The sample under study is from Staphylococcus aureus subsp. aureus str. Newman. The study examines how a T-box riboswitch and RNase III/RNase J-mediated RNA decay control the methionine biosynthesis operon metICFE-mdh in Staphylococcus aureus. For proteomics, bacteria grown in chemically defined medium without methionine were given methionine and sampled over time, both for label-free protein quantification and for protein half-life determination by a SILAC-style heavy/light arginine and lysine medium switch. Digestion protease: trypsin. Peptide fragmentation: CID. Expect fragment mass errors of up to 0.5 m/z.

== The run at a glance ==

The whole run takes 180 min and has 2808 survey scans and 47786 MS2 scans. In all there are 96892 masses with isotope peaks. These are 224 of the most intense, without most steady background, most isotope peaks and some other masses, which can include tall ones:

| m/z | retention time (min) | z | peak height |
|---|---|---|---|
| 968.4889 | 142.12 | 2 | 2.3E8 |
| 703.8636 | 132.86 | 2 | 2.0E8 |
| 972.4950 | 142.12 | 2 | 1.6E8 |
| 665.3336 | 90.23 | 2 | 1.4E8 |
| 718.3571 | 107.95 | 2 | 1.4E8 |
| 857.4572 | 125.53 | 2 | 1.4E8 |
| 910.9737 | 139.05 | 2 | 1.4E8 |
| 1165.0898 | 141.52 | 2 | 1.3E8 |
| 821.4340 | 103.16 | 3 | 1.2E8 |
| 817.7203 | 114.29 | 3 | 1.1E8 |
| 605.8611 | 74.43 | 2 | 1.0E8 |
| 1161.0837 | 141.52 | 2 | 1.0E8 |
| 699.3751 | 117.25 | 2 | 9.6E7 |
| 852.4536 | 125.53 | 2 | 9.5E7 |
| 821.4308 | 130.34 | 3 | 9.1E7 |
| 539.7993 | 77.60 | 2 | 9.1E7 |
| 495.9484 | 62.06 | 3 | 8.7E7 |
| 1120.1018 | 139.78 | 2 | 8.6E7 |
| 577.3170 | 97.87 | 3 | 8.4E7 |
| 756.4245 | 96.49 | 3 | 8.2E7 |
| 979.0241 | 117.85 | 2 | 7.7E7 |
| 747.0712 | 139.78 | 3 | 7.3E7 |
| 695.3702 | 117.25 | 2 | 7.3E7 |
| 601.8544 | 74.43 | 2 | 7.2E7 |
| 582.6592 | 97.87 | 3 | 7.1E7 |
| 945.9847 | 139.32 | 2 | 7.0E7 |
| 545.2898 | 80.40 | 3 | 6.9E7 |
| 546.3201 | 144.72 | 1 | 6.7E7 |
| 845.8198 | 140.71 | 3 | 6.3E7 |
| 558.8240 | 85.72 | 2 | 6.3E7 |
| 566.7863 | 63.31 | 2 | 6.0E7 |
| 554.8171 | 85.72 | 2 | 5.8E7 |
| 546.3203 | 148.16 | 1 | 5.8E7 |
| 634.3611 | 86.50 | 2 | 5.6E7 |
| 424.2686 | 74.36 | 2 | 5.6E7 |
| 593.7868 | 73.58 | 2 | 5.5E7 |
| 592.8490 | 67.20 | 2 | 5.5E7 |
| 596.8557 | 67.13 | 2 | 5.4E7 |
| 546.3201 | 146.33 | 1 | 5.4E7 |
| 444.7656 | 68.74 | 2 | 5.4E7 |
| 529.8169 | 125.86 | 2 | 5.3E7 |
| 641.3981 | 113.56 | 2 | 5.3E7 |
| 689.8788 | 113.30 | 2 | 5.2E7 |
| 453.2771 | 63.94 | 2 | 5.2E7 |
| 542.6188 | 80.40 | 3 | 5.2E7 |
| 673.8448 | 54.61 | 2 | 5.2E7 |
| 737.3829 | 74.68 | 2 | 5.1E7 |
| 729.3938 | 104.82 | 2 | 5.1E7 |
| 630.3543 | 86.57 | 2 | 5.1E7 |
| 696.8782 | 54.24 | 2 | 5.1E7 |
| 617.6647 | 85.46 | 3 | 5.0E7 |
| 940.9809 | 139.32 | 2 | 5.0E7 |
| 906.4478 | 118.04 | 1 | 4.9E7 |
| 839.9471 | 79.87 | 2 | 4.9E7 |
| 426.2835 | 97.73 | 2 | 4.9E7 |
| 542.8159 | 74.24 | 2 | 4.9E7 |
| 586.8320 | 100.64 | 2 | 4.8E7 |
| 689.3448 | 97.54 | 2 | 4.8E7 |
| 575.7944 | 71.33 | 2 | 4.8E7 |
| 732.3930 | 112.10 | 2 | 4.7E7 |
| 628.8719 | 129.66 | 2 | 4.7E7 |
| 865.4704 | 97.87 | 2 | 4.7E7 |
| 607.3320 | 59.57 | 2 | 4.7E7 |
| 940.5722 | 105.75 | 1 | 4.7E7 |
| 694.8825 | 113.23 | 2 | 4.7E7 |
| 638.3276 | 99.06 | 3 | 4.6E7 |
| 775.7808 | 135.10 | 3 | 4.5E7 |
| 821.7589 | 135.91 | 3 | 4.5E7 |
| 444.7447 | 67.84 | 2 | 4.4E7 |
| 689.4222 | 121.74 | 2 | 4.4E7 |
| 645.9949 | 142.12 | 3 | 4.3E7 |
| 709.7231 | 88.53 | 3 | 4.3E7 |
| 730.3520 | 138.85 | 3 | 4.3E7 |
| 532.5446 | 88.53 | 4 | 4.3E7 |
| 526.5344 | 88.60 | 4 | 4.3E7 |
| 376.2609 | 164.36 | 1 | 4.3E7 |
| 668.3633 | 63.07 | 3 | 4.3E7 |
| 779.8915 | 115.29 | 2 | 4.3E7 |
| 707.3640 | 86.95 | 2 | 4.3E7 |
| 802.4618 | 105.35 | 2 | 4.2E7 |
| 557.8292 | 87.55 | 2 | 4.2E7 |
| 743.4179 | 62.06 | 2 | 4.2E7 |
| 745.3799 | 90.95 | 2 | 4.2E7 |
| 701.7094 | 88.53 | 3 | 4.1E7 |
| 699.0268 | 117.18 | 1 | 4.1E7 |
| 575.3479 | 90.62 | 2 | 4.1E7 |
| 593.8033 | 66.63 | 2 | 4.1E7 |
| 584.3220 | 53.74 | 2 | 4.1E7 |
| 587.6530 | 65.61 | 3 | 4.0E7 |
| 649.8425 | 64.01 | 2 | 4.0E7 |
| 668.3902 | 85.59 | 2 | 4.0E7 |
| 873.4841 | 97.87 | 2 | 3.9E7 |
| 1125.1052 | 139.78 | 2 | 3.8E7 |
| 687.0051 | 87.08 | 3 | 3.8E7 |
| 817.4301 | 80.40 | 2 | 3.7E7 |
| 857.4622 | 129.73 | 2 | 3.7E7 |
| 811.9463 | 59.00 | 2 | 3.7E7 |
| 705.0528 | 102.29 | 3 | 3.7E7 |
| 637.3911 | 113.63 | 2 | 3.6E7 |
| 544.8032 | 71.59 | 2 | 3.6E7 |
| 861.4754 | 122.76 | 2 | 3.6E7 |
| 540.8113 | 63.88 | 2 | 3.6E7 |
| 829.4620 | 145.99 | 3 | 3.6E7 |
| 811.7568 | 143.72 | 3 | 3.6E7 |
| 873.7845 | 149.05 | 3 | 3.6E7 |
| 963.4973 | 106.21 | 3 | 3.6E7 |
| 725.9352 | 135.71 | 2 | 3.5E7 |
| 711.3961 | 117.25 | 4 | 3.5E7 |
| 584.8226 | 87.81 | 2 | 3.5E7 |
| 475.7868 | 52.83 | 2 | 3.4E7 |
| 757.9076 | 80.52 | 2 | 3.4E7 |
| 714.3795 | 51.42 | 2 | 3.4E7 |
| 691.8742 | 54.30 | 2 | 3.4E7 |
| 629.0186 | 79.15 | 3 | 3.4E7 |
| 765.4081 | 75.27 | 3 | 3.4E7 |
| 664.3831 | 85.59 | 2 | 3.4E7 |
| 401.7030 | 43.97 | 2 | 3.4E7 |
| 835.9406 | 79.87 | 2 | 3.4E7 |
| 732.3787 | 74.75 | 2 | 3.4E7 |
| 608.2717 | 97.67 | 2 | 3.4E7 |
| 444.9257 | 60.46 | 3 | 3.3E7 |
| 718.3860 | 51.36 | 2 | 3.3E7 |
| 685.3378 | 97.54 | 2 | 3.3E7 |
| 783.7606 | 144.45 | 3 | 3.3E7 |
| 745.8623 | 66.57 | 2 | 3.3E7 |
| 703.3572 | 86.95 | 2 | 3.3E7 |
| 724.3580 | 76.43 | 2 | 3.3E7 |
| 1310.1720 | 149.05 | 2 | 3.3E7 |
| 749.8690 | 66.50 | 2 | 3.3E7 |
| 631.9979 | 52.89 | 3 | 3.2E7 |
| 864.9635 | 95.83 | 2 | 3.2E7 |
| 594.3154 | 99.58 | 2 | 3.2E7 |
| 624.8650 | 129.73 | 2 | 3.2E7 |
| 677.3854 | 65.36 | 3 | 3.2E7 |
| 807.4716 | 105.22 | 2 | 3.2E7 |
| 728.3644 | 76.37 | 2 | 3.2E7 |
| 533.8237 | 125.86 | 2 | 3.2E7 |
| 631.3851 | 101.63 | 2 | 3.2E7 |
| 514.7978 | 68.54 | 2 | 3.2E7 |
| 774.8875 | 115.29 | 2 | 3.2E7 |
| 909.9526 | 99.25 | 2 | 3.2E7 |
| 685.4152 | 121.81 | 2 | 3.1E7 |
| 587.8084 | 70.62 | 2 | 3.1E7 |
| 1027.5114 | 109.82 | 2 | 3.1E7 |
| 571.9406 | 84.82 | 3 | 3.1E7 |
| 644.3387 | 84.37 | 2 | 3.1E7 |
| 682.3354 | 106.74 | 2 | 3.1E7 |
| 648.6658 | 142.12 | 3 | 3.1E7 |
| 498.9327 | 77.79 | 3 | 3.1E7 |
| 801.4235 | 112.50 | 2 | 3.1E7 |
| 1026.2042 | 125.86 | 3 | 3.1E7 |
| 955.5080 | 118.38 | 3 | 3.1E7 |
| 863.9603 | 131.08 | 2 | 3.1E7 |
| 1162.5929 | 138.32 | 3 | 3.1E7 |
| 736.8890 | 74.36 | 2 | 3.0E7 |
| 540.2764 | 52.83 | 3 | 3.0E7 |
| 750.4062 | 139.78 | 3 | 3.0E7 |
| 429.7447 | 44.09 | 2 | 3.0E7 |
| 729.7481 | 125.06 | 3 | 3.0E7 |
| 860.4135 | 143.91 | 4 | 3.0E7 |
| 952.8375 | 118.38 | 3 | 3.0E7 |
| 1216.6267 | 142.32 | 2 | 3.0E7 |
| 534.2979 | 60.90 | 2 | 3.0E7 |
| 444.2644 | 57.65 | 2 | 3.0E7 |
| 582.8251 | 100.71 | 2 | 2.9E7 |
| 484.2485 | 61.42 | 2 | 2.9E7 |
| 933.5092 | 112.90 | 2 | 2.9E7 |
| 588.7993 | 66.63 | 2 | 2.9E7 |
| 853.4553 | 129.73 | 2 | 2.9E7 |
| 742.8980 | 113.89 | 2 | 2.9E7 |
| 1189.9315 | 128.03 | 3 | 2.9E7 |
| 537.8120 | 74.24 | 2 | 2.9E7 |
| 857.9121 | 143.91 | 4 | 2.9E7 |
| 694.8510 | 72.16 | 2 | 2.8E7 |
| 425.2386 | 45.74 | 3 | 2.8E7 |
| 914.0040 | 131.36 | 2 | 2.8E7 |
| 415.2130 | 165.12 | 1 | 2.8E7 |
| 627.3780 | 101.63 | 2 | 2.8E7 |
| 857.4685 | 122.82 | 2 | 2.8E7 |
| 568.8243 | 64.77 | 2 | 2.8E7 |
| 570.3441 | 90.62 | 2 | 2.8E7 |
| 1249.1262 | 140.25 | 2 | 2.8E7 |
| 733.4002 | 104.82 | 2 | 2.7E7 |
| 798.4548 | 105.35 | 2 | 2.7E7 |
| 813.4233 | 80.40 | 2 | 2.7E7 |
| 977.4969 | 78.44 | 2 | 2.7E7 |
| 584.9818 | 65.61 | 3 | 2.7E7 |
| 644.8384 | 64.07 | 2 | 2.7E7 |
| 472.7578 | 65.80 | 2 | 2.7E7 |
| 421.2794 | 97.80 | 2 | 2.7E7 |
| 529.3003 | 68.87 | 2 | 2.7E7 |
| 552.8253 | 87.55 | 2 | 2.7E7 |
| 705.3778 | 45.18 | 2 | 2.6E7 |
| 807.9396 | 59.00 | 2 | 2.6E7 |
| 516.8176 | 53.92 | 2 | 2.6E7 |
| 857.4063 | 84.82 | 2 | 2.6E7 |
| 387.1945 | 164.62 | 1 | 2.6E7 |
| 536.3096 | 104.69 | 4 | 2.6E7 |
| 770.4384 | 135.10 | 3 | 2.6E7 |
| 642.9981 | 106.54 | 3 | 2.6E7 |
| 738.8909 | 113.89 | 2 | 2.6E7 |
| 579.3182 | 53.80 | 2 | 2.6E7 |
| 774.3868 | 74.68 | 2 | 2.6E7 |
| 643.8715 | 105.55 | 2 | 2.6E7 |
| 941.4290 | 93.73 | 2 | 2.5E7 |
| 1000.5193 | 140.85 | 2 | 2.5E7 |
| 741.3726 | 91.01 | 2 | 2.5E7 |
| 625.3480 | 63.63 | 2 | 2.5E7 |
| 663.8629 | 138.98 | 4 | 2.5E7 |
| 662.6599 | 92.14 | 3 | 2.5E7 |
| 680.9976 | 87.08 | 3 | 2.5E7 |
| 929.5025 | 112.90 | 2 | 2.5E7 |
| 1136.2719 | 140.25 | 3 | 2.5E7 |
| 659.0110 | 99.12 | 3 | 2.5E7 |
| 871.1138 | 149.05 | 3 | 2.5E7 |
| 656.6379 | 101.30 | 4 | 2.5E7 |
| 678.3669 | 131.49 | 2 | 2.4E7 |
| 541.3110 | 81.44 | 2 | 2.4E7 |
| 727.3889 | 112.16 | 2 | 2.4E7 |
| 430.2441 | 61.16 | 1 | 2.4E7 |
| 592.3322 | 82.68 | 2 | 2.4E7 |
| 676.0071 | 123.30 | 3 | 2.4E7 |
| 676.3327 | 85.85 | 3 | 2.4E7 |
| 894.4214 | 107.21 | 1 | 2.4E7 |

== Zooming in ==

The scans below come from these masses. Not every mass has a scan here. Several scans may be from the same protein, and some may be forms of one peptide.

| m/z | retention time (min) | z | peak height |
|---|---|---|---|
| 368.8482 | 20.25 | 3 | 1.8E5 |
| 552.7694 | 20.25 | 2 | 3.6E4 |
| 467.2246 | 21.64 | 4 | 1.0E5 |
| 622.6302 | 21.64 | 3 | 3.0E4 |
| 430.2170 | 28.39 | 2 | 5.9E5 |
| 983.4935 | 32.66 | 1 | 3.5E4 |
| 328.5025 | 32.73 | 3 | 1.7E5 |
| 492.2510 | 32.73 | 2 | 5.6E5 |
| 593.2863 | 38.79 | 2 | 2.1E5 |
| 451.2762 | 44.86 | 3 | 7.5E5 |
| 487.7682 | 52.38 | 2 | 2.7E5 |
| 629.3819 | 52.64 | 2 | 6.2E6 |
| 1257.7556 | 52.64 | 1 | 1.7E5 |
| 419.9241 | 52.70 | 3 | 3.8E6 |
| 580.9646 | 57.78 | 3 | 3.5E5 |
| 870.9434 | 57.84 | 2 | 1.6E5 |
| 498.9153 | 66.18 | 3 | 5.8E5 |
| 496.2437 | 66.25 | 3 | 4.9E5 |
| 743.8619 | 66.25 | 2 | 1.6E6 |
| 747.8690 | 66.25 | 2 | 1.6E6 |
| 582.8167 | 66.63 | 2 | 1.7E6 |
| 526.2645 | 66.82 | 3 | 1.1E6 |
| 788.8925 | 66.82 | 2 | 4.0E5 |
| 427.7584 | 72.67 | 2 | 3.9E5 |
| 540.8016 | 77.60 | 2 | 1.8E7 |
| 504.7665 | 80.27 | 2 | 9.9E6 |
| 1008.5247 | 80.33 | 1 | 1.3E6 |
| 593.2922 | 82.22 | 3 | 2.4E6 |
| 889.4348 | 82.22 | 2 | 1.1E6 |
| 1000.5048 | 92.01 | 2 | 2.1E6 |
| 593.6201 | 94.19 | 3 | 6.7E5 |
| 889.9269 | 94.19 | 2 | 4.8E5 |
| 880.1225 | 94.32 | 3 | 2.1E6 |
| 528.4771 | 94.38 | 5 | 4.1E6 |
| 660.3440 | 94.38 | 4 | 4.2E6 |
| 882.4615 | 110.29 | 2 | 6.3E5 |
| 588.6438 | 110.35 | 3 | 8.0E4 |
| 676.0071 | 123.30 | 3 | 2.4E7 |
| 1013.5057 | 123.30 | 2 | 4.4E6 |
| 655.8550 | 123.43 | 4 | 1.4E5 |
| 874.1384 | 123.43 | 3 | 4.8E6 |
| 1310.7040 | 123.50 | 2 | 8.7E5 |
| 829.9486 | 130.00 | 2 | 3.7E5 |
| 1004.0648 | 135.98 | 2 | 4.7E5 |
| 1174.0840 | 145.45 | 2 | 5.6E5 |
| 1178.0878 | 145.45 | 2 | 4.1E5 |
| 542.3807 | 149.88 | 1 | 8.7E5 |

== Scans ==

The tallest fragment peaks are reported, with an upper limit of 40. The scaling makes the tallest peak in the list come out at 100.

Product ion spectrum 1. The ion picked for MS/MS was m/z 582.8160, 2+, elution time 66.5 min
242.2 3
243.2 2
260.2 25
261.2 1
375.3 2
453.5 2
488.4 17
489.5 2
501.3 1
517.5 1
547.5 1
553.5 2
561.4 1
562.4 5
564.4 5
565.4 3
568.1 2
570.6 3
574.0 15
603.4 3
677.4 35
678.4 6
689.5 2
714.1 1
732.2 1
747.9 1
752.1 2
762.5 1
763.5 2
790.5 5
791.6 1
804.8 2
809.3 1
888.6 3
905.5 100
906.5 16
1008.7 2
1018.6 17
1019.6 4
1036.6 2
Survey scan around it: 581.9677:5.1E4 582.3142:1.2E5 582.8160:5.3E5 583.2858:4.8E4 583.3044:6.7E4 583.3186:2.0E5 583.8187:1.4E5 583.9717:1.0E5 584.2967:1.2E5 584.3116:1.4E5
Peptide candidates:
* RYLEDIDLK, firm
Protein: Uncharacterized protein (NWMN_0347, A0A0H3K6W6)
Matched peaks: 242.2 y2-H2O, 260.2 y2, 375.3 y3, 488.4 y4, 489.5 y4 M+1, 562.4 b4, 574.0 precursor-H2O++, 603.4 y5, 677.4 b5, 678.4 b5 M+1, 790.5 b6, 791.6 b6 M+1, 888.6 b7-NH3, 905.5 b7, 906.5 b7 M+1, 1008.7 y8, 1018.6 b8, 1019.6 b8 M+1

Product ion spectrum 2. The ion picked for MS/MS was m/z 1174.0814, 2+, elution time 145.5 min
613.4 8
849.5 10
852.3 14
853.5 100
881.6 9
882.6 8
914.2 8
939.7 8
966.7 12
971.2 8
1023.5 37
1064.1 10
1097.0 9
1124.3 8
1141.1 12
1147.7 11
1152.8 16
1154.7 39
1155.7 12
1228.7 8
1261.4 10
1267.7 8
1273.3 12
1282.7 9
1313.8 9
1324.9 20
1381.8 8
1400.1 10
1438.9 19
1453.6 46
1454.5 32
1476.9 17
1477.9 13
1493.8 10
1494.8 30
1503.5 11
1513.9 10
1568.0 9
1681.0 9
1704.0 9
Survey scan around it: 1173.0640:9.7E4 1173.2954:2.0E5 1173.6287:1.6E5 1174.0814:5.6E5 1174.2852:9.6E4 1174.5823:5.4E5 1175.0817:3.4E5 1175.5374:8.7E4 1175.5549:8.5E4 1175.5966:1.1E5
Peptide candidates:
* FMDIC[Carbamidomethyl]IENGIMGIPSFLVYK, good
Protein: Thioredoxin homolog (NWMN_1637, A0A0H3K931)
Matched peaks: 853.5 y7, 881.6 a7, 966.7 y8, 1023.5 b8, 1154.7 y10, 1155.7 y10 M+1, 1267.7 y11, 1324.9 y12, 1381.8 b12, 1438.9 y13, 1494.8 b13, 1568.0 y14, 1681.0 y15

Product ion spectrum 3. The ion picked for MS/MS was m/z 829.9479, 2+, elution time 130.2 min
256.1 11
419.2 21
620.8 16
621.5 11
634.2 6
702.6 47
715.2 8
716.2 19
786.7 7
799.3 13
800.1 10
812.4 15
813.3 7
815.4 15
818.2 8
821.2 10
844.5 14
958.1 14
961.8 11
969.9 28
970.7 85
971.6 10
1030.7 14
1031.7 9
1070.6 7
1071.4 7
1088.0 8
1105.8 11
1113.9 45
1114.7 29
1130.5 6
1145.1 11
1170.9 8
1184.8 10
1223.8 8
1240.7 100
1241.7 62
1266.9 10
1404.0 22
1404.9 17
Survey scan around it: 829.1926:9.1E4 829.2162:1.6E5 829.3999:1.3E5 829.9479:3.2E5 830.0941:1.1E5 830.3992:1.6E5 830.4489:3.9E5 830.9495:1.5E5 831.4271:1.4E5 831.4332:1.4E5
Peptide candidates:
* [Delta:H(2)C(2)]-TQYPLWQQLNTLK, fair
Protein: Uncharacterized protein (NWMN_0347, A0A0H3K6W6), if the peptide is right
Matched peaks: 256.1 b2, 419.2 b3, 620.8 y10++, 702.6 y11++, 716.2 y6, 815.4 b6, 821.2 precursor-H2O++, 844.5 y7, 1030.7 y8, 1031.7 y8 M+1, 1184.8 b9, 1223.8 y10-NH3, 1240.7 y10, 1241.7 y10 M+1, 1404.0 y11, 1404.9 y11 M+1

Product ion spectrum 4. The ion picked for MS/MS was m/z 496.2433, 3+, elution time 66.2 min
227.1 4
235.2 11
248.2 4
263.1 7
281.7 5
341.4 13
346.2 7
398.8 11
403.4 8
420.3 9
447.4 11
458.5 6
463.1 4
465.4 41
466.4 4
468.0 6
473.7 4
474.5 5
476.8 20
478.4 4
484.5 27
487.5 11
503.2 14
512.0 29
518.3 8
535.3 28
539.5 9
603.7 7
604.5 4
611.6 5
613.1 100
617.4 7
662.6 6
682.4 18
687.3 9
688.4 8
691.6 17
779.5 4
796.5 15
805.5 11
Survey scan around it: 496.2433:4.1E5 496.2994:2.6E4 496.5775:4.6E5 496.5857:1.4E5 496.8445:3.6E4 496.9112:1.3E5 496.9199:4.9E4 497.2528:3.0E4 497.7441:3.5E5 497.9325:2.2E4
Peptide candidates:
* HLTIPENFDGDTK, firm
Protein: Uncharacterized protein SAV1921 (SAV1921, Q99SW6)
Matched peaks: 248.2 y2, 398.8 y7++, 403.4 b7++, 420.3 y4, 447.4 b4-H2O, 465.4 b4, 466.4 b4 M+1, 476.8 b8++, 512.0 y9++, 518.3 y5-NH3, 535.3 y5, 682.4 y6, 691.6 b6, 796.5 y7, 805.5 b7

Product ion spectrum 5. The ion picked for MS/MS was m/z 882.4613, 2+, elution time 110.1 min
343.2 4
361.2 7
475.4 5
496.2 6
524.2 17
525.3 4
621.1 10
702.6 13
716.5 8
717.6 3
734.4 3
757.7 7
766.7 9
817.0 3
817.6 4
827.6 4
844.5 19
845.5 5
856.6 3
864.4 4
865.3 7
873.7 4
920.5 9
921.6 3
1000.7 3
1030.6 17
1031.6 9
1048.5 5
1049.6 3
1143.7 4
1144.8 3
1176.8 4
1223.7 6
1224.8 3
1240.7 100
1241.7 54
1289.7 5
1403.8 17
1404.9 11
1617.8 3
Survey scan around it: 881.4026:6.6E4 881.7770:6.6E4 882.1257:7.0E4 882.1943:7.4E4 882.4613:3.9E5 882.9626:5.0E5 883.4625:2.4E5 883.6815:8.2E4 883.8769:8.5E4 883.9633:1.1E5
Peptide candidates:
* MTQYPLWQQLNTLK, firm
Protein: Uncharacterized protein (NWMN_0347, A0A0H3K6W6)
Matched peaks: 343.2 b3-H2O, 475.4 y4, 496.2 a4, 524.2 b4, 525.3 b4 M+1, 621.1 y10++, 702.6 y11++, 734.4 b6, 766.7 y12++, 817.0 y13++, 827.6 y7-NH3, 844.5 y7, 845.5 y7 M+1, 873.7 precursor-H2O++, 920.5 b7, 921.6 b7 M+1, 1030.6 y8, 1031.6 y8 M+1, 1048.5 b8, 1049.6 b8 M+1, 1143.7 y9, 1144.8 y9 M+1, 1223.7 y10-NH3, 1224.8 y10-NH3 M+1, 1240.7 y10, 1241.7 y10 M+1, 1289.7 b10, 1403.8 y11, 1404.9 y11 M+1, 1617.8 b13

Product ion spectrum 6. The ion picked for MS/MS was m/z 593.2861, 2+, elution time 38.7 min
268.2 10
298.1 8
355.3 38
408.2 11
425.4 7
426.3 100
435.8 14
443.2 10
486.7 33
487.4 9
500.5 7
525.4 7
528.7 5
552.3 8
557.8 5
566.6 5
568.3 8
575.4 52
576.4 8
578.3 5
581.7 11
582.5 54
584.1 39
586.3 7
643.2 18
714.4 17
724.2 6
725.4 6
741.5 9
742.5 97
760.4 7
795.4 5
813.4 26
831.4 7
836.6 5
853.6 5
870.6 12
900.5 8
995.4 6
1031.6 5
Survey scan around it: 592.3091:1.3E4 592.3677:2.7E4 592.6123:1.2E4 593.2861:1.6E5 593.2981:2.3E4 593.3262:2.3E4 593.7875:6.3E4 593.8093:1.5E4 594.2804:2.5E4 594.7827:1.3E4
Peptide candidates:
* EGEQC[Carbamidomethyl]GVASLK[Label:13C(6)15N(2)], firm
Protein: Uncharacterized protein SAV1921 (SAV1921, Q99SW6)
Matched peaks: 268.2 y2, 298.1 b3-H2O, 355.3 y3, 408.2 y4-H2O, 426.3 y4, 435.8 y8++, 500.5 y9++, 525.4 y5, 582.5 y6, 584.1 precursor-H2O++, 586.3 b5-H2O, 643.2 b6-H2O, 742.5 y7, 760.4 b7, 813.4 b8-H2O, 831.4 b8, 853.6 y8-NH3, 870.6 y8, 900.5 b9-H2O, 1031.6 b10

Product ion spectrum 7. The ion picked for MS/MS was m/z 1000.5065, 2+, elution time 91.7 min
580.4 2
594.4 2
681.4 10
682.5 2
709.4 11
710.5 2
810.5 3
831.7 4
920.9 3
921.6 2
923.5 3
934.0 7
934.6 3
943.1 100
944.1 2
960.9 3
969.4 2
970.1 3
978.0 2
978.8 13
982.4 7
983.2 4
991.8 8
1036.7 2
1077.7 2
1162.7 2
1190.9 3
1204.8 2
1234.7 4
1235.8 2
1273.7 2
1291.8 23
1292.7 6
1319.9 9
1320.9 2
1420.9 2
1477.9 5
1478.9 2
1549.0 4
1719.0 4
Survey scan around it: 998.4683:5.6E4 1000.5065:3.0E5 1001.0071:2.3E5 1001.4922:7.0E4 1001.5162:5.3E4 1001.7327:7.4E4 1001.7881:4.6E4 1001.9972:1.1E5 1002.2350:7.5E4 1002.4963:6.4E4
Peptide candidates: unassigned

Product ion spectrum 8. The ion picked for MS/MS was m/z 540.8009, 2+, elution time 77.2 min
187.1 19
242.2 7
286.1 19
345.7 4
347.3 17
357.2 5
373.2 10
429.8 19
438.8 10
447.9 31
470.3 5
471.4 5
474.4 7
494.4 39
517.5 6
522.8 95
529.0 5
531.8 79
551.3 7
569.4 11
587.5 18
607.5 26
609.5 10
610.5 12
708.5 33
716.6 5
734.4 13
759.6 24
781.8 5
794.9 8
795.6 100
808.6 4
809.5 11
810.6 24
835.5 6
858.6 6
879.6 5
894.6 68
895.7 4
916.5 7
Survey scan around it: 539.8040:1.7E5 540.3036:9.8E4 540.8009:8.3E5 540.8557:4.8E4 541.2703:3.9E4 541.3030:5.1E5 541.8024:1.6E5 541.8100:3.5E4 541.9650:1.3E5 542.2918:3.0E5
Peptide candidates:
* GEVSTLFTVK, firm
Protein: Uncharacterized protein (NWMN_0347, A0A0H3K6W6)
Matched peaks: 187.1 b2, 286.1 b3, 347.3 y3, 373.2 b4, 438.8 y8-H2O++, 447.9 y8++, 474.4 b5, 494.4 y4, 531.8 precursor-H2O++, 569.4 b6-H2O, 587.5 b6, 607.5 y5, 708.5 y6, 716.6 b7-H2O, 734.4 b7, 795.6 y7, 835.5 b8, 894.6 y8, 895.7 y8 M+1, 916.5 b9-H2O

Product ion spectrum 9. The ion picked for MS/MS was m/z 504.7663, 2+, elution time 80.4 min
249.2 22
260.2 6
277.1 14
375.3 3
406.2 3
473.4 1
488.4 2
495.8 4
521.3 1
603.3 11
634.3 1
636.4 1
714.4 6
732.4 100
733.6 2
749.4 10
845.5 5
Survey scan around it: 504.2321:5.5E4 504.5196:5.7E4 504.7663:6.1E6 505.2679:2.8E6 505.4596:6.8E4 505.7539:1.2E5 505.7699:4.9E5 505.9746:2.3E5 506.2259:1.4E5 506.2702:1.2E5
Relative to scan 1, this peptide measures about 156.10 Da lighter. Shared peaks include scan 1's y3 and y5. Moved by the same mass: scan 1's b4 to 406.2 (b3 here), b5 to 521.3 (b4 here), b6 to 634.3 (b5 here), b7 to 749.4 (b6 here).
Peptide candidates:
* YLEDIDLK, firm
Protein: Uncharacterized protein (NWMN_0347, A0A0H3K6W6)
Matched peaks: 249.2 a2, 277.1 b2, 375.3 y3, 406.2 b3, 495.8 precursor-H2O++, 521.3 b4, 603.3 y5, 634.3 b5, 714.4 y6-H2O, 732.4 y6, 733.6 y6 M+1, 749.4 b6, 845.5 y7

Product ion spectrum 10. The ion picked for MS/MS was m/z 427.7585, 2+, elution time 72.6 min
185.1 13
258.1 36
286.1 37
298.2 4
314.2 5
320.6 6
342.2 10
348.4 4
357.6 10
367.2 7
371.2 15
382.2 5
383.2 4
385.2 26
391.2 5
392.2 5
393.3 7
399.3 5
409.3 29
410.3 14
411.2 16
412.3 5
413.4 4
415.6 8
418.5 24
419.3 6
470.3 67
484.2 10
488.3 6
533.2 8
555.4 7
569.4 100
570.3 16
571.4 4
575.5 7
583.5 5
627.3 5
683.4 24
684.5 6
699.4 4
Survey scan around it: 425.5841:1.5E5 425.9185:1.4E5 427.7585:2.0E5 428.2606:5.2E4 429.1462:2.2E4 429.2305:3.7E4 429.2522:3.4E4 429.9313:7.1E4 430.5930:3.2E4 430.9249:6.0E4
Peptide candidates:
* AIVVSTEK[Label:13C(6)15N(2)], good
Protein: Uncharacterized protein (NWMN_0526, A0A0H3K768)
Matched peaks: 185.1 b2, 286.1 y5++, 367.2 y3-H2O, 385.2 y3, 392.2 y7++, 418.5 precursor-H2O++, 470.3 b5

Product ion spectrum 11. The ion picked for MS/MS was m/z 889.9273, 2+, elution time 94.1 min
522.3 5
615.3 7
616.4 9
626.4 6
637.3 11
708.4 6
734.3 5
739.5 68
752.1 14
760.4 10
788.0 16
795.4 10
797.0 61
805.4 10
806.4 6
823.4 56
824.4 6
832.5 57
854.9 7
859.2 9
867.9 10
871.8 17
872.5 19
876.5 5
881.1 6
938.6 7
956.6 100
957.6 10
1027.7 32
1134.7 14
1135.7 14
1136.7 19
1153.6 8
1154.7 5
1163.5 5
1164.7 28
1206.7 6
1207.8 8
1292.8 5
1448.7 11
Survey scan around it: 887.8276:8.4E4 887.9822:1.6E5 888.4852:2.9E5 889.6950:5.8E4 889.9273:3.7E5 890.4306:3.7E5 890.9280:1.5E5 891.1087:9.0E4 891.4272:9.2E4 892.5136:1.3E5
Peptide candidates:
* DAN[Deamidated]GQQHAPGWGLDALK, firm
Protein: Uncharacterized protein (NWMN_0347, A0A0H3K6W6)
Matched peaks: 615.3 b6, 616.4 y6, 734.3 b7-H2O, 739.5 y14++, 760.4 b15++, 788.0 y15-H2O++, 795.4 a8, 797.0 y15++, 805.4 b8-H2O, 823.4 b8, 824.4 b8 M+1, 832.5 y16++, 881.1 precursor-H2O++, 938.6 y9-H2O, 956.6 y9, 957.6 y9 M+1, 1027.7 y10, 1163.5 b11, 1164.7 y11, 1292.8 y12, 1448.7 b14

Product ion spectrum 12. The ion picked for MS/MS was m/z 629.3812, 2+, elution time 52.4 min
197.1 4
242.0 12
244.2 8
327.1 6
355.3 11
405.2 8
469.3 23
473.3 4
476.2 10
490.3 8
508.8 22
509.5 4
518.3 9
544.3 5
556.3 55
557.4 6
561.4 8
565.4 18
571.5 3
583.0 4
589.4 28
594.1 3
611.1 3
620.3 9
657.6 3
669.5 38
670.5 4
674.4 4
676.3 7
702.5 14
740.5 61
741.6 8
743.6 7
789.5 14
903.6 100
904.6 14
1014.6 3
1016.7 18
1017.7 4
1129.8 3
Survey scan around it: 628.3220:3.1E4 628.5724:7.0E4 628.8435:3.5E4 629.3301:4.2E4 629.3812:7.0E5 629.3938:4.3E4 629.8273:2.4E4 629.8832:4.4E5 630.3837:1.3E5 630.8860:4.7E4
Peptide candidates:
* GAIIYAISPKPK, firm
Protein: Uncharacterized protein (NWMN_0347, A0A0H3K6W6)
Matched peaks: 242.0 b3, 244.2 y2, 355.3 b4, 469.3 y4, 490.3 a5, 508.8 y9++, 518.3 b5, 556.3 y5, 557.4 y5 M+1, 561.4 a6, 565.4 y10++, 571.5 b6-H2O, 589.4 b6, 620.3 precursor-H2O++, 669.5 y6, 670.5 y6 M+1, 674.4 a7, 702.5 b7, 740.5 y7, 741.6 y7 M+1, 789.5 b8, 903.6 y8, 904.6 y8 M+1, 1014.6 b10, 1016.7 y9, 1017.7 y9 M+1, 1129.8 y10

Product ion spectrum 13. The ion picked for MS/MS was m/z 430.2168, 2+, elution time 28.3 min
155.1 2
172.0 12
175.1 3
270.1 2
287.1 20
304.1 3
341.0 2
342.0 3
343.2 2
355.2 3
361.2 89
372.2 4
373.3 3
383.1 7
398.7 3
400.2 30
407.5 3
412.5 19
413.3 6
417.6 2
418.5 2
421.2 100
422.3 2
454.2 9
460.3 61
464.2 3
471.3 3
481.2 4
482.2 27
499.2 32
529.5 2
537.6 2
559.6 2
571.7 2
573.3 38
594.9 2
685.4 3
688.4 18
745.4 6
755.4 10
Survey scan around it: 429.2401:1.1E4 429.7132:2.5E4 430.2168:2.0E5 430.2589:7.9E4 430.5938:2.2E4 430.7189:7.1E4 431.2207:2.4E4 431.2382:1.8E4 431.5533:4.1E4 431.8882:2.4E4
Peptide candidates:
* NGDLVGER, firm
Protein: Uncharacterized protein (NWMN_0347, A0A0H3K6W6)
Matched peaks: 155.1 b2-NH3, 172.0 b2, 175.1 y1, 270.1 b3-NH3, 287.1 b3, 304.1 y2, 361.2 y3, 372.2 a4, 383.1 b4-NH3, 400.2 b4, 421.2 precursor-H2O++, 460.3 y4, 471.3 a5, 481.2 b5-H2O, 482.2 b5-NH3, 499.2 b5, 573.3 y5, 685.4 b7, 688.4 y6, 745.4 y7

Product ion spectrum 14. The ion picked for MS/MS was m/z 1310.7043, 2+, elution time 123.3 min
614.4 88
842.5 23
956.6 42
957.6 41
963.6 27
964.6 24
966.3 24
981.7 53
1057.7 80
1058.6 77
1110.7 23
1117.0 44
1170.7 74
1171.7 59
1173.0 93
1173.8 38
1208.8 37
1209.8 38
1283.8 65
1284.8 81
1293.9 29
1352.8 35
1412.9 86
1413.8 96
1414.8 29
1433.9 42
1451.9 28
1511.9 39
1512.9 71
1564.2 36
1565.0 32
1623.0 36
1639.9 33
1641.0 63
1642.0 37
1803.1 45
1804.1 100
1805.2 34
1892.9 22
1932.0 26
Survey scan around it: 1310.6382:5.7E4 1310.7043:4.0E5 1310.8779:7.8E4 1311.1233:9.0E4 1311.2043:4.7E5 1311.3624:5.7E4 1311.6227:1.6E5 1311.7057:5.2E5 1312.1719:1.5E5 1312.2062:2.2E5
Peptide candidates:
* YILGQDKYQVELLTNLDQLPTR, firm
Protein: Uncharacterized protein (NWMN_0347, A0A0H3K6W6)
Matched peaks: 614.4 y5, 842.5 y7, 956.6 y8, 963.6 b8-H2O, 966.3 y16++, 981.7 b8, 1057.7 y9, 1170.7 y10, 1171.7 y10 M+1, 1173.0 y20++, 1208.8 b10, 1283.8 y11, 1412.9 y12, 1511.9 y13, 1639.9 y14, 1803.1 y15

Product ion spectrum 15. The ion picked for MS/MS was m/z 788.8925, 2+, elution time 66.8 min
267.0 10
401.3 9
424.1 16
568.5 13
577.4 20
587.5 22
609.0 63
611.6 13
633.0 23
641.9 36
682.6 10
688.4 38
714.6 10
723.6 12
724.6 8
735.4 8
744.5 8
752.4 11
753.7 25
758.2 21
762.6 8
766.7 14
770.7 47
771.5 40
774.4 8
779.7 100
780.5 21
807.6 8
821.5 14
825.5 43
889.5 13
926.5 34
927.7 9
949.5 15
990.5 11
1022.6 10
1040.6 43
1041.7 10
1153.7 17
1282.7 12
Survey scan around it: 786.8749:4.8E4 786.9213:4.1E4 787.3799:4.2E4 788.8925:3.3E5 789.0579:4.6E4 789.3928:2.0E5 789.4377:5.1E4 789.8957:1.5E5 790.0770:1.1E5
Peptide candidates:
* MYELNTHTGEIIR, firm
Protein: Uncharacterized protein SAV1921 (SAV1921, Q99SW6)
Matched peaks: 267.0 a2, 401.3 y3, 424.1 b3, 568.5 y10-H2O++, 577.4 y10++, 587.5 y5, 633.0 y11-H2O++, 641.9 y11++, 688.4 y6, 714.6 y12-H2O++, 723.6 y12++, 735.4 b6-NH3, 752.4 b6, 779.7 precursor-H2O++, 807.6 y7-H2O, 825.5 y7, 889.5 b7, 926.5 y8, 927.7 y8 M+1, 990.5 b8, 1022.6 y9-H2O, 1040.6 y9, 1041.7 y9 M+1, 1153.7 y10, 1282.7 y11

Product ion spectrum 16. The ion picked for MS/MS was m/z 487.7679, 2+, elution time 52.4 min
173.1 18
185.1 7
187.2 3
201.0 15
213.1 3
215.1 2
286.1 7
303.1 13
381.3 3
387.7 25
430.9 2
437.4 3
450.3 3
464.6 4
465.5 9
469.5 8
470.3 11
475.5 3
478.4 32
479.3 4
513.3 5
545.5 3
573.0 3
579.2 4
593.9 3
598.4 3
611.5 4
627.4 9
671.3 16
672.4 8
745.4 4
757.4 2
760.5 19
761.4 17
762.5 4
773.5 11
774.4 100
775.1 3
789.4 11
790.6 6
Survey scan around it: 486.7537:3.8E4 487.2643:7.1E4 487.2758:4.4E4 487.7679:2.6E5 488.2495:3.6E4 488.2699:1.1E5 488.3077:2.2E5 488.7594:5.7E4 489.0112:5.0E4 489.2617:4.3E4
Peptide candidates:
* TVFNNLTR[Label:13C(6)15N(4)], firm
Protein: Uncharacterized protein (NWMN_0526, A0A0H3K768)
Matched peaks: 173.1 a2, 185.1 y1, 201.0 b2, 286.1 y2, 381.3 y3-H2O, 387.7 y6++, 437.4 y7++, 478.4 precursor-H2O++, 513.3 y4, 627.4 y5, 671.3 b6-H2O, 757.4 y6-NH3, 773.5 b7-NH3, 774.4 y6

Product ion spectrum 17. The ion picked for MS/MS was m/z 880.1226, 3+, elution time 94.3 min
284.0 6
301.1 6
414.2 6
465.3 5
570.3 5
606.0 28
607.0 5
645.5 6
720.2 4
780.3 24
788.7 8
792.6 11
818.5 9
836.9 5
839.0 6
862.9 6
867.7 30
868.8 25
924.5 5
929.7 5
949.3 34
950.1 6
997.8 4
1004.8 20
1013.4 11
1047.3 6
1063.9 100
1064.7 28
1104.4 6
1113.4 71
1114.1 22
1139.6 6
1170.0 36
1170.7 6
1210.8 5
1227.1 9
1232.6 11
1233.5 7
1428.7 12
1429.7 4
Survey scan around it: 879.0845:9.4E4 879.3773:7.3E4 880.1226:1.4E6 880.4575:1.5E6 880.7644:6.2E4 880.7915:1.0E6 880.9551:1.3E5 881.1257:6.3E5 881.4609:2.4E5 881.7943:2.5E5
Peptide candidates:
* WNIVTQYGTHIDAPIHFVENKR, firm
Protein: Uncharacterized protein (NWMN_0347, A0A0H3K6W6)
Matched peaks: 301.1 b2, 414.2 b3, 465.3 y7++, 570.3 y9++, 606.0 y10++, 645.5 y5, 720.2 y12++, 780.3 y20+++ or y13-NH3++, 788.7 y13++, 792.6 y6, 818.5 y21+++, 839.0 y14++, 867.7 y15++, 929.7 y7, 949.3 y16++, 997.8 b17++, 1013.4 y17++, 1047.3 b18++, 1063.9 y18++, 1113.4 y19++, 1139.6 y9, 1170.0 y20++, 1210.8 y10, 1227.1 y21++, 1232.6 b21++, 1428.7 b12, 1429.7 b12 M+1

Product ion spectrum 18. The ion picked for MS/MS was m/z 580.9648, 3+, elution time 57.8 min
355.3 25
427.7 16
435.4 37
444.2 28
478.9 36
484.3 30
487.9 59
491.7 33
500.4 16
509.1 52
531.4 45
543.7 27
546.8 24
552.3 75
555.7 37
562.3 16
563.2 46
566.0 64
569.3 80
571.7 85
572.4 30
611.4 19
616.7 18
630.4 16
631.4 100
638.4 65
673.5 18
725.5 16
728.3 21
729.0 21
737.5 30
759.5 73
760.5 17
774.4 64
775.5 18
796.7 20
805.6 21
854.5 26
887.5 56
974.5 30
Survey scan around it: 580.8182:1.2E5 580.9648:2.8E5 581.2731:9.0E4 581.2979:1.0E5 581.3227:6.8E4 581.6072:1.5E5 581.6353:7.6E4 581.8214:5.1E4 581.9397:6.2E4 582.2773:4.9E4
Peptide candidates:
* MK[Label:13C(6)15N(2)]QLESEQQFESLK[Label:13C(6)15N(2)], firm
Protein: Thioredoxin homolog (NWMN_1637, A0A0H3K931)
Matched peaks: 355.3 y3, 427.7 b7++, 444.2 y7++, 484.3 y4, 491.7 b8++, 509.1 y8++, 546.8 b9-H2O++, 552.3 y9++, 555.7 b9++, 616.7 y10++, 631.4 y5, 638.4 b5, 673.5 y11++, 725.5 b6, 737.5 y12++ or b12++, 759.5 y6, 760.5 y6 M+1, 805.6 y13++, 854.5 b7, 887.5 y7

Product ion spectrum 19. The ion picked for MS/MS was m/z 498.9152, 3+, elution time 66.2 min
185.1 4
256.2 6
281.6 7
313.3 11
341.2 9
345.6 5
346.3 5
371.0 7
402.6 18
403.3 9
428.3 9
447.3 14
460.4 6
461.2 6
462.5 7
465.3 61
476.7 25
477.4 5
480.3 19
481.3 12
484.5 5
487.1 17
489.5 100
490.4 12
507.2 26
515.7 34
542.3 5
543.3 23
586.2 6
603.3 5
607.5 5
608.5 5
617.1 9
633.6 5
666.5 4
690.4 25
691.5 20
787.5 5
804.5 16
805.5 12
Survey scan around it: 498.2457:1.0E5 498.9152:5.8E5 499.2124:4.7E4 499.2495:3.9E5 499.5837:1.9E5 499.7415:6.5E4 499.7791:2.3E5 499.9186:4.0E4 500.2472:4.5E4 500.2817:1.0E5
Relative to scan 4, the neutral mass is about 8.02 Da heavier. Recurring here: scan 4's b4 and b8++. Moved by the same mass: scan 4's y2 to 256.2, y4 to 428.3, y5 to 543.3, y6 to 690.4, y7 to 804.5.
Peptide candidates:
* HLTIPENFDGDTK[Label:13C(6)15N(2)], firm
Protein: Uncharacterized protein SAV1921 (SAV1921, Q99SW6)
Matched peaks: 256.2 y2, 428.3 y4, 447.3 b4-H2O, 465.3 b4, 476.7 b8++, 515.7 y9++, 543.3 y5, 690.4 y6, 787.5 b7-H2O, 804.5 y7

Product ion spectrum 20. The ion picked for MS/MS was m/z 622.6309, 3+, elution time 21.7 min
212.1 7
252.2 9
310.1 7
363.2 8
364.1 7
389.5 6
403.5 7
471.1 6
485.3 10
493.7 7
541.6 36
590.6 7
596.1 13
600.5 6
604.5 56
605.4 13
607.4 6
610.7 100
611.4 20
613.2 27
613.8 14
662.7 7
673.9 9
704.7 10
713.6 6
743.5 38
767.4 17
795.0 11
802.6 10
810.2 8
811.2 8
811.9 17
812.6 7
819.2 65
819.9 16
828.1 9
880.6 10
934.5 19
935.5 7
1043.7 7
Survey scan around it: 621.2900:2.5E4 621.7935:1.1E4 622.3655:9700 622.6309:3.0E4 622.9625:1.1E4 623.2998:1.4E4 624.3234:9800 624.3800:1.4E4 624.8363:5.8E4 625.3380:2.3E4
Peptide candidates:
* QDHPHAHYINQTPDGK[Label:13C(6)15N(2)], firm
Protein: Uncharacterized protein SAV1921 (SAV1921, Q99SW6)
Matched peaks: 212.1 y2, 310.1 y3-NH3, 363.2 b3-H2O, 493.7 b8++, 541.6 y14+++ or b9-H2O++, 590.6 y10++, 607.4 b10++, 743.5 y13++, 767.4 y7, 811.9 y14++, 819.2 b14-H2O++, 828.1 b14++, 880.6 y8, 1043.7 y9

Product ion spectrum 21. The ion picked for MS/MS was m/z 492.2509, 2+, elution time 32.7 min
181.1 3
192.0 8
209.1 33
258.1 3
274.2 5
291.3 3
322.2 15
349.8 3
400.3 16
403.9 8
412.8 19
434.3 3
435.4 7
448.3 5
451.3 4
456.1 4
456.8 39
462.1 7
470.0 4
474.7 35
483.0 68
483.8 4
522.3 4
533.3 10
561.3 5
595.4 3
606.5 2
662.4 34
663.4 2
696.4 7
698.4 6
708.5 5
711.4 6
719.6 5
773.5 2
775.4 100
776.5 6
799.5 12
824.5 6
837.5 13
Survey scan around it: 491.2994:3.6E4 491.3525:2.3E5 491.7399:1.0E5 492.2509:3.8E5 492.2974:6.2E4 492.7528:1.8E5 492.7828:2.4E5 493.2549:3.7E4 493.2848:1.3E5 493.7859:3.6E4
Peptide candidates:
* AHIEAWEK, firm
Protein: Uncharacterized protein (NWMN_0347, A0A0H3K6W6)
Matched peaks: 181.1 a2, 192.0 b2-NH3, 209.1 b2, 322.2 b3, 451.3 b4, 456.8 y7++, 483.0 precursor-H2O++, 522.3 b5, 533.3 y4, 662.4 y5, 663.4 y5 M+1, 708.5 b6, 775.4 y6, 776.5 y6 M+1, 837.5 b7

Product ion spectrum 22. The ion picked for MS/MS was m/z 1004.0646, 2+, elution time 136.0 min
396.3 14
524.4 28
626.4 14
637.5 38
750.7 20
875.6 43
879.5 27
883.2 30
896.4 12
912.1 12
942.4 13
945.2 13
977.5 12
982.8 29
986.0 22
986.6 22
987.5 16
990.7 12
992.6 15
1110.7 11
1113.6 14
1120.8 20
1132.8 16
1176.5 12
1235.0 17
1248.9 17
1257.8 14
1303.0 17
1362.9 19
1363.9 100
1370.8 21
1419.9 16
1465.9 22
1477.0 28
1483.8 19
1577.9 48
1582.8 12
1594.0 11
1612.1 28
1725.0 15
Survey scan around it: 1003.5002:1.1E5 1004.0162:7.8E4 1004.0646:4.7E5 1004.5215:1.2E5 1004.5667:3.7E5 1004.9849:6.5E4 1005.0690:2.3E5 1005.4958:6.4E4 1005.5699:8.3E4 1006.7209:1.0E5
Peptide candidates:
* TNTLTIDQLQELLQIQK[Label:13C(6)15N(2)], firm
Protein: dUTPase (NWMN_0284, A0A0H3K6Q8)
Matched peaks: 396.3 y3, 524.4 y4, 626.4 b6-H2O, 637.5 y5, 750.7 y6, 879.5 y7, 990.7 y8-NH3, 1110.7 b10-H2O, 1120.8 y9, 1248.9 y10, 1257.8 b11, 1363.9 y11, 1370.8 b12, 1465.9 b13-H2O, 1477.0 y12, 1483.8 b13, 1577.9 y13, 1594.0 b14-H2O, 1612.1 b14, 1725.0 b15

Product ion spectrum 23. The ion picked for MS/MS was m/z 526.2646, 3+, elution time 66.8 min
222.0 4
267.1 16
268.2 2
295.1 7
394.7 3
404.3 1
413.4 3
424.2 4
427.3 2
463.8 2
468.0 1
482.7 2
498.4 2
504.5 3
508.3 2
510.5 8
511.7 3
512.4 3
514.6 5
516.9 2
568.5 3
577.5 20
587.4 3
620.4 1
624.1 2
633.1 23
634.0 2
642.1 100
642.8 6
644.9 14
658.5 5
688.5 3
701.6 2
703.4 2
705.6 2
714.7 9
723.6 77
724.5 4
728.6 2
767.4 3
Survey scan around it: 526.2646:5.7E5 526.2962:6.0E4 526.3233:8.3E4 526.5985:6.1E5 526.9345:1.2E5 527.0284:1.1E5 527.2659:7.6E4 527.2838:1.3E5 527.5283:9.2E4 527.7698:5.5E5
Same neutral mass as scan 15, in a different charge state and at about the same time. Shared peaks include that scan's b3, y5, y6, y10++, y11++ and y12++.
Peptide candidates:
* MYELNTHTGEIIR, firm
Protein: Uncharacterized protein SAV1921 (SAV1921, Q99SW6)
Matched peaks: 267.1 a2, 295.1 b2, 413.4 y7++, 424.2 b3, 463.8 y8++, 577.5 y10++, 587.4 y5, 633.1 y11-H2O++, 642.1 y11++, 688.5 y6, 714.7 y12-H2O++, 723.6 y12++

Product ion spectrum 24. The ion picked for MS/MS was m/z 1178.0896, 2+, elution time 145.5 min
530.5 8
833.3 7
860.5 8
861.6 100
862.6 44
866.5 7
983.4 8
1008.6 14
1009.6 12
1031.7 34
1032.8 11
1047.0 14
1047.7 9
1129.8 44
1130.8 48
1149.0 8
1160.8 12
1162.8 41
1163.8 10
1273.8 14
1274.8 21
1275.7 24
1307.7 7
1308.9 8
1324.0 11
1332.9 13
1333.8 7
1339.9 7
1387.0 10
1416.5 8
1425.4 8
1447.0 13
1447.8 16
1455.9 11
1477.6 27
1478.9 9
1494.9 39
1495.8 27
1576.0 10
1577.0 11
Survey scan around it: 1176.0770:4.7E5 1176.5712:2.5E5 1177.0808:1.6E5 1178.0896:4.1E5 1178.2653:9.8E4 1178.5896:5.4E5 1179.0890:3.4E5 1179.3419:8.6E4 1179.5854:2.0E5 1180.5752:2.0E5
Against scan 2, this peptide measures about 8.02 Da heavier. Shared peaks include scan 2's b13. Moved by the same mass: that scan's y7 to 861.6, y10 to 1162.8, y11 to 1275.7, y12 to 1332.9, y13 to 1447.0.
Peptide candidates:
* FMDIC[Carbamidomethyl]IENGIMGIPSFLVYK[Label:13C(6)15N(2)], good
Protein: Thioredoxin homolog (NWMN_1637, A0A0H3K931)
Matched peaks: 530.5 y4, 861.6 y7, 862.6 y7 M+1, 1031.7 y9, 1032.8 y9 M+1, 1162.8 y10, 1163.8 y10 M+1, 1275.7 y11, 1307.7 b11-NH3, 1332.9 y12, 1333.8 y12 M+1, 1447.0 y13, 1494.9 b13, 1495.8 b13 M+1, 1576.0 y14, 1577.0 y14 M+1

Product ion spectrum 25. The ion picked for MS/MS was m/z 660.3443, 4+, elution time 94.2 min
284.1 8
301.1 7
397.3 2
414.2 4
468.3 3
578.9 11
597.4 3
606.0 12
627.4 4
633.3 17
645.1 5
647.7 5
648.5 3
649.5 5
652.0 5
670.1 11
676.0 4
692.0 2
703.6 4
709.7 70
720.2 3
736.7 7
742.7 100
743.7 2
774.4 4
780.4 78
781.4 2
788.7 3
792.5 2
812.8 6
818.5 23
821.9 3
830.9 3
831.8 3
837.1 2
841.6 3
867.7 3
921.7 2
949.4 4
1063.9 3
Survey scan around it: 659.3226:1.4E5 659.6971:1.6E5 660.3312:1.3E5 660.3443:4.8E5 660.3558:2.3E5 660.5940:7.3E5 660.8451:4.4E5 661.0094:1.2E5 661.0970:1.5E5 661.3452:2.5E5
Same neutral mass as scan 17, at another charge and at about the same time. The peaks in common include that scan's b2, b3, y6, y10++, y13++, y15++ and y21+++.
Peptide candidates:
* WNIVTQYGTHIDAPIHFVENKR, firm
Protein: Uncharacterized protein (NWMN_0347, A0A0H3K6W6)
Matched peaks: 284.1 b2-NH3, 301.1 b2, 414.2 b3, 578.9 y15+++, 606.0 y10++, 633.3 y16+++, 670.1 y17-H2O+++ or y17-NH3+++, 709.7 y18+++, 742.7 y19+++, 780.4 y20+++, 788.7 y13++, 792.5 y6, 818.5 y21+++, 867.7 y15++

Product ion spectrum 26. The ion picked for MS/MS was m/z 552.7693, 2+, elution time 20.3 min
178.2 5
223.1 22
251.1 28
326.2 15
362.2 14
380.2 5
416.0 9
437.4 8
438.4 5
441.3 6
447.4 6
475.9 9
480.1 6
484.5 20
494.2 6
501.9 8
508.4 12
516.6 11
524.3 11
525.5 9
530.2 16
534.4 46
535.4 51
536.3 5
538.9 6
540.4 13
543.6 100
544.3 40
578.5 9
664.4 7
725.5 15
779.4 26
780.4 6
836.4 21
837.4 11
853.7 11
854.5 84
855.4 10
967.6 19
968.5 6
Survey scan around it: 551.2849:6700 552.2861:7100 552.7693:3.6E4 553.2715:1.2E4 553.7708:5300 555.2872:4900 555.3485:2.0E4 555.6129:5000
Peptide candidates:
* HIEFHDNGK[Label:13C(6)15N(2)], firm
Protein: Uncharacterized protein SAV1921 (SAV1921, Q99SW6)
Matched peaks: 223.1 a2, 251.1 b2, 326.2 y3, 362.2 b3-H2O, 380.2 b3, 441.3 y4, 447.4 b7++, 484.5 y8++, 543.6 precursor-H2O++, 578.5 y5, 664.4 b5, 725.5 y6, 779.4 b6, 780.4 b6 M+1, 836.4 y7-H2O, 854.5 y7, 855.4 y7 M+1, 967.6 y8, 968.5 y8 M+1

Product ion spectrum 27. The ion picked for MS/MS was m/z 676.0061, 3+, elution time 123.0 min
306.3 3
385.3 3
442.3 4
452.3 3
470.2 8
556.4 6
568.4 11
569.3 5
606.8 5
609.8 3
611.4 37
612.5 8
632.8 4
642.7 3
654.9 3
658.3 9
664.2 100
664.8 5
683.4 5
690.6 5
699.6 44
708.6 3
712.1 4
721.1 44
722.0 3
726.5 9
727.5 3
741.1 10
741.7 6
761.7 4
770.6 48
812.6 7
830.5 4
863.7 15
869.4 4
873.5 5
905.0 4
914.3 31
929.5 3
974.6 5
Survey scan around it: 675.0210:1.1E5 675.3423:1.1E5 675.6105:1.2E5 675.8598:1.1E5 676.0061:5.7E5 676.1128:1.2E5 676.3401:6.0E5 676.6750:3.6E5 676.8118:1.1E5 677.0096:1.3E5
Peptide candidates:
* QATWVDLTHTFDPEIPR, firm
Protein: Uncharacterized protein (NWMN_0347, A0A0H3K6W6)
Matched peaks: 306.3 y5++, 385.3 y3, 470.2 b4-NH3, 556.4 y9++, 568.4 b5-H2O or b10-H2O++, 606.8 y10++, 611.4 y5, 612.5 y5 M+1, 683.4 b6-H2O, 699.6 b12-H2O++, 721.1 y12++, 726.5 y6, 727.5 y6 M+1, 770.6 y13++, 863.7 y14++, 873.5 y7, 914.3 y15++, 974.6 y8

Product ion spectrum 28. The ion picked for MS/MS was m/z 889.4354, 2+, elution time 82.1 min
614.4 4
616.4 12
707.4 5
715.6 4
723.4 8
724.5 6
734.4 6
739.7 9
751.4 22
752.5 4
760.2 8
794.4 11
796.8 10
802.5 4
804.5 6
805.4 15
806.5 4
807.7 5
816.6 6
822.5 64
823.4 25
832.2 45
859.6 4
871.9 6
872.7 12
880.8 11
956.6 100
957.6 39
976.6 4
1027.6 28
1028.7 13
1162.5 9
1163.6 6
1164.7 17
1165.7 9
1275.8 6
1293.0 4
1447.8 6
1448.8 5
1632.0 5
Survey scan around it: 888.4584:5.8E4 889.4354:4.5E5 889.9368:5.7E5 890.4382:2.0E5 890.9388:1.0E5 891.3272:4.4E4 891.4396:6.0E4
Compared with scan 11, this peptide measures about 0.98 Da lighter. The peaks in common include that scan's b15++, y6, y9, y10, y11, y14++, y15++ and y16++.
Peptide candidates:
* DANGQQHAPGWGLDALK, firm
Protein: Uncharacterized protein (NWMN_0347, A0A0H3K6W6)
Matched peaks: 614.4 b6, 616.4 y6, 723.4 a7, 734.4 b7-NH3, 739.7 y14++, 751.4 b7, 752.5 b7 M+1, 760.2 b15++, 794.4 a8, 796.8 y15++, 802.5 y7, 804.5 b8-H2O, 805.4 b8-NH3, 806.5 b8-NH3 M+1, 816.6 b16++, 822.5 b8, 823.4 b8 M+1, 832.2 y16++, 859.6 y8, 880.8 precursor-H2O++, 956.6 y9, 957.6 y9 M+1, 976.6 b10, 1027.6 y10, 1028.7 y10 M+1, 1162.5 b11, 1163.6 b11 M+1, 1164.7 y11, 1165.7 y11 M+1, 1275.8 y12-NH3, 1447.8 b14, 1448.8 b14 M+1, 1632.0 b16

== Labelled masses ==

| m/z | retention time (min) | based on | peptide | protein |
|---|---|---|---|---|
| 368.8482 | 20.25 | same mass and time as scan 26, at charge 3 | HIEFHDNGK[Label:13C(6)15N(2)] | SAV1921 |
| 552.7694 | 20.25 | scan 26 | HIEFHDNGK[Label:13C(6)15N(2)] | SAV1921 |
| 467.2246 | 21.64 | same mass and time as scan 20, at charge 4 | QDHPHAHYINQTPDGK[Label:13C(6)15N(2)] | SAV1921 |
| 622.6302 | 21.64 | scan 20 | QDHPHAHYINQTPDGK[Label:13C(6)15N(2)] | SAV1921 |
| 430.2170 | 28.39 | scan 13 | NGDLVGER | Uncharacterized protein (A0A0H3K6W6) |
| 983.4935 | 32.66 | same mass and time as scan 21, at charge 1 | AHIEAWEK | Uncharacterized protein (A0A0H3K6W6) |
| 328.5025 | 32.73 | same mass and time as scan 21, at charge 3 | AHIEAWEK | Uncharacterized protein (A0A0H3K6W6) |
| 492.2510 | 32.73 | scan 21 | AHIEAWEK | Uncharacterized protein (A0A0H3K6W6) |
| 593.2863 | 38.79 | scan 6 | EGEQC[Carbamidomethyl]GVASLK[Label:13C(6)15N(2)] | SAV1921 |
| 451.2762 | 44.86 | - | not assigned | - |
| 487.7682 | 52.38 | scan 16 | TVFNNLTR[Label:13C(6)15N(4)] | Uncharacterized protein (A0A0H3K768) |
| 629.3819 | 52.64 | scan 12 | GAIIYAISPKPK | Uncharacterized protein (A0A0H3K6W6) |
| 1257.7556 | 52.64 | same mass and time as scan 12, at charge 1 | GAIIYAISPKPK | Uncharacterized protein (A0A0H3K6W6) |
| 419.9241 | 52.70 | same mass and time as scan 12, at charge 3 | GAIIYAISPKPK | Uncharacterized protein (A0A0H3K6W6) |
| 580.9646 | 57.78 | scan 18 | MK[Label:13C(6)15N(2)]QLESEQQFESLK[Label:13C(6)15N(2)] | Thioredoxin homolog (A0A0H3K931) |
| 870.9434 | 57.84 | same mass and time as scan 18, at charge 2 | MK[Label:13C(6)15N(2)]QLESEQQFESLK[Label:13C(6)15N(2)] | Thioredoxin homolog (A0A0H3K931) |
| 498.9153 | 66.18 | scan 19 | HLTIPENFDGDTK[Label:13C(6)15N(2)] | SAV1921 |
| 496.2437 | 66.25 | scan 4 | HLTIPENFDGDTK | SAV1921 |
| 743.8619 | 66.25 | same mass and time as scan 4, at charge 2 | HLTIPENFDGDTK | SAV1921 |
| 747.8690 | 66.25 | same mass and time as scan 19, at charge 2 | HLTIPENFDGDTK[Label:13C(6)15N(2)] | SAV1921 |
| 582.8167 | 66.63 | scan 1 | RYLEDIDLK | Uncharacterized protein (A0A0H3K6W6) |
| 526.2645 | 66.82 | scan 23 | MYELNTHTGEIIR | SAV1921 |
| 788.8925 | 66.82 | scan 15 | MYELNTHTGEIIR | SAV1921 |
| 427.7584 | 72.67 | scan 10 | AIVVSTEK[Label:13C(6)15N(2)] | Uncharacterized protein (A0A0H3K768) |
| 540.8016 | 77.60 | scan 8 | GEVSTLFTVK | Uncharacterized protein (A0A0H3K6W6) |
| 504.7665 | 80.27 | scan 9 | YLEDIDLK | Uncharacterized protein (A0A0H3K6W6) |
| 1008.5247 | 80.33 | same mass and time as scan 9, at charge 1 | YLEDIDLK | Uncharacterized protein (A0A0H3K6W6) |
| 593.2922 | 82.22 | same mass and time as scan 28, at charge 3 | DANGQQHAPGWGLDALK | Uncharacterized protein (A0A0H3K6W6) |
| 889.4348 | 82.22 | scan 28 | DANGQQHAPGWGLDALK | Uncharacterized protein (A0A0H3K6W6) |
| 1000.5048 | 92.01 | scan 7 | not assigned | - |
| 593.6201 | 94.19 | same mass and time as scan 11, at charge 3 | DAN[Deamidated]GQQHAPGWGLDALK | Uncharacterized protein (A0A0H3K6W6) |
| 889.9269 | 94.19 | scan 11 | DAN[Deamidated]GQQHAPGWGLDALK | Uncharacterized protein (A0A0H3K6W6) |
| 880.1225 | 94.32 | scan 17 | WNIVTQYGTHIDAPIHFVENKR | Uncharacterized protein (A0A0H3K6W6) |
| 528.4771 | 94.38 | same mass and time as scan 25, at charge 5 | WNIVTQYGTHIDAPIHFVENKR | Uncharacterized protein (A0A0H3K6W6) |
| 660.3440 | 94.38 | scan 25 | WNIVTQYGTHIDAPIHFVENKR | Uncharacterized protein (A0A0H3K6W6) |
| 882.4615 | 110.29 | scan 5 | MTQYPLWQQLNTLK | Uncharacterized protein (A0A0H3K6W6) |
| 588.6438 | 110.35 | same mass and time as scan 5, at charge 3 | MTQYPLWQQLNTLK | Uncharacterized protein (A0A0H3K6W6) |
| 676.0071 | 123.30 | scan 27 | QATWVDLTHTFDPEIPR | Uncharacterized protein (A0A0H3K6W6) |
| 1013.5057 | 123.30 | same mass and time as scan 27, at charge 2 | QATWVDLTHTFDPEIPR | Uncharacterized protein (A0A0H3K6W6) |
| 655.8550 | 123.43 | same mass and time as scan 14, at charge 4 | YILGQDKYQVELLTNLDQLPTR | Uncharacterized protein (A0A0H3K6W6) |
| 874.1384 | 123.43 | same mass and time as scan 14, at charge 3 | YILGQDKYQVELLTNLDQLPTR | Uncharacterized protein (A0A0H3K6W6) |
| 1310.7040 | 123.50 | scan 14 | YILGQDKYQVELLTNLDQLPTR | Uncharacterized protein (A0A0H3K6W6) |
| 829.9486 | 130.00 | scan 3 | [Delta:H(2)C(2)]-TQYPLWQQLNTLK (uncertain) | Uncharacterized protein (A0A0H3K6W6), if the peptide is right |
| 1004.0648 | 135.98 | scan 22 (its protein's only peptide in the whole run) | TNTLTIDQLQELLQIQK[Label:13C(6)15N(2)] | dUTPase (A0A0H3K6Q8) (rests on one peptide) |
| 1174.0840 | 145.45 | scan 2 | FMDIC[Carbamidomethyl]IENGIMGIPSFLVYK | Thioredoxin homolog (A0A0H3K931) |
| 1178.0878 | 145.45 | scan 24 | FMDIC[Carbamidomethyl]IENGIMGIPSFLVYK[Label:13C(6)15N(2)] | Thioredoxin homolog (A0A0H3K931) |
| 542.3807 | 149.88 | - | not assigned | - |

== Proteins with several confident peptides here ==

- Scans 1, 5, 8, 9, 11, 12, 13, 14, 17, 21, 25, 27 and 28: 11 peptides of Uncharacterized protein (NWMN_0347, A0A0H3K6W6). These scans cover residues 1-31, 38-47, 56-85, 111-118, 149-165 and 192-233 of its 250 residues. Scan 3 may belong here too.
- Scans 2, 18 and 24: 2 peptides of Thioredoxin homolog (NWMN_1637, A0A0H3K931). These scans cover residues 1-14 and 57-76 of its 103 residues.
- Scans 4, 6, 15, 19, 20, 23 and 26: 5 peptides of Uncharacterized protein SAV1921 (SAV1921, Q99SW6). These scans cover residues 57-67, 112-124, 141-156, 194-202 and 230-242 of its 342 residues.
- Scans 10 and 16: 2 peptides of Uncharacterized protein (NWMN_0526, A0A0H3K768). These scans cover residues 263-270 and 273-280 of its 490 residues.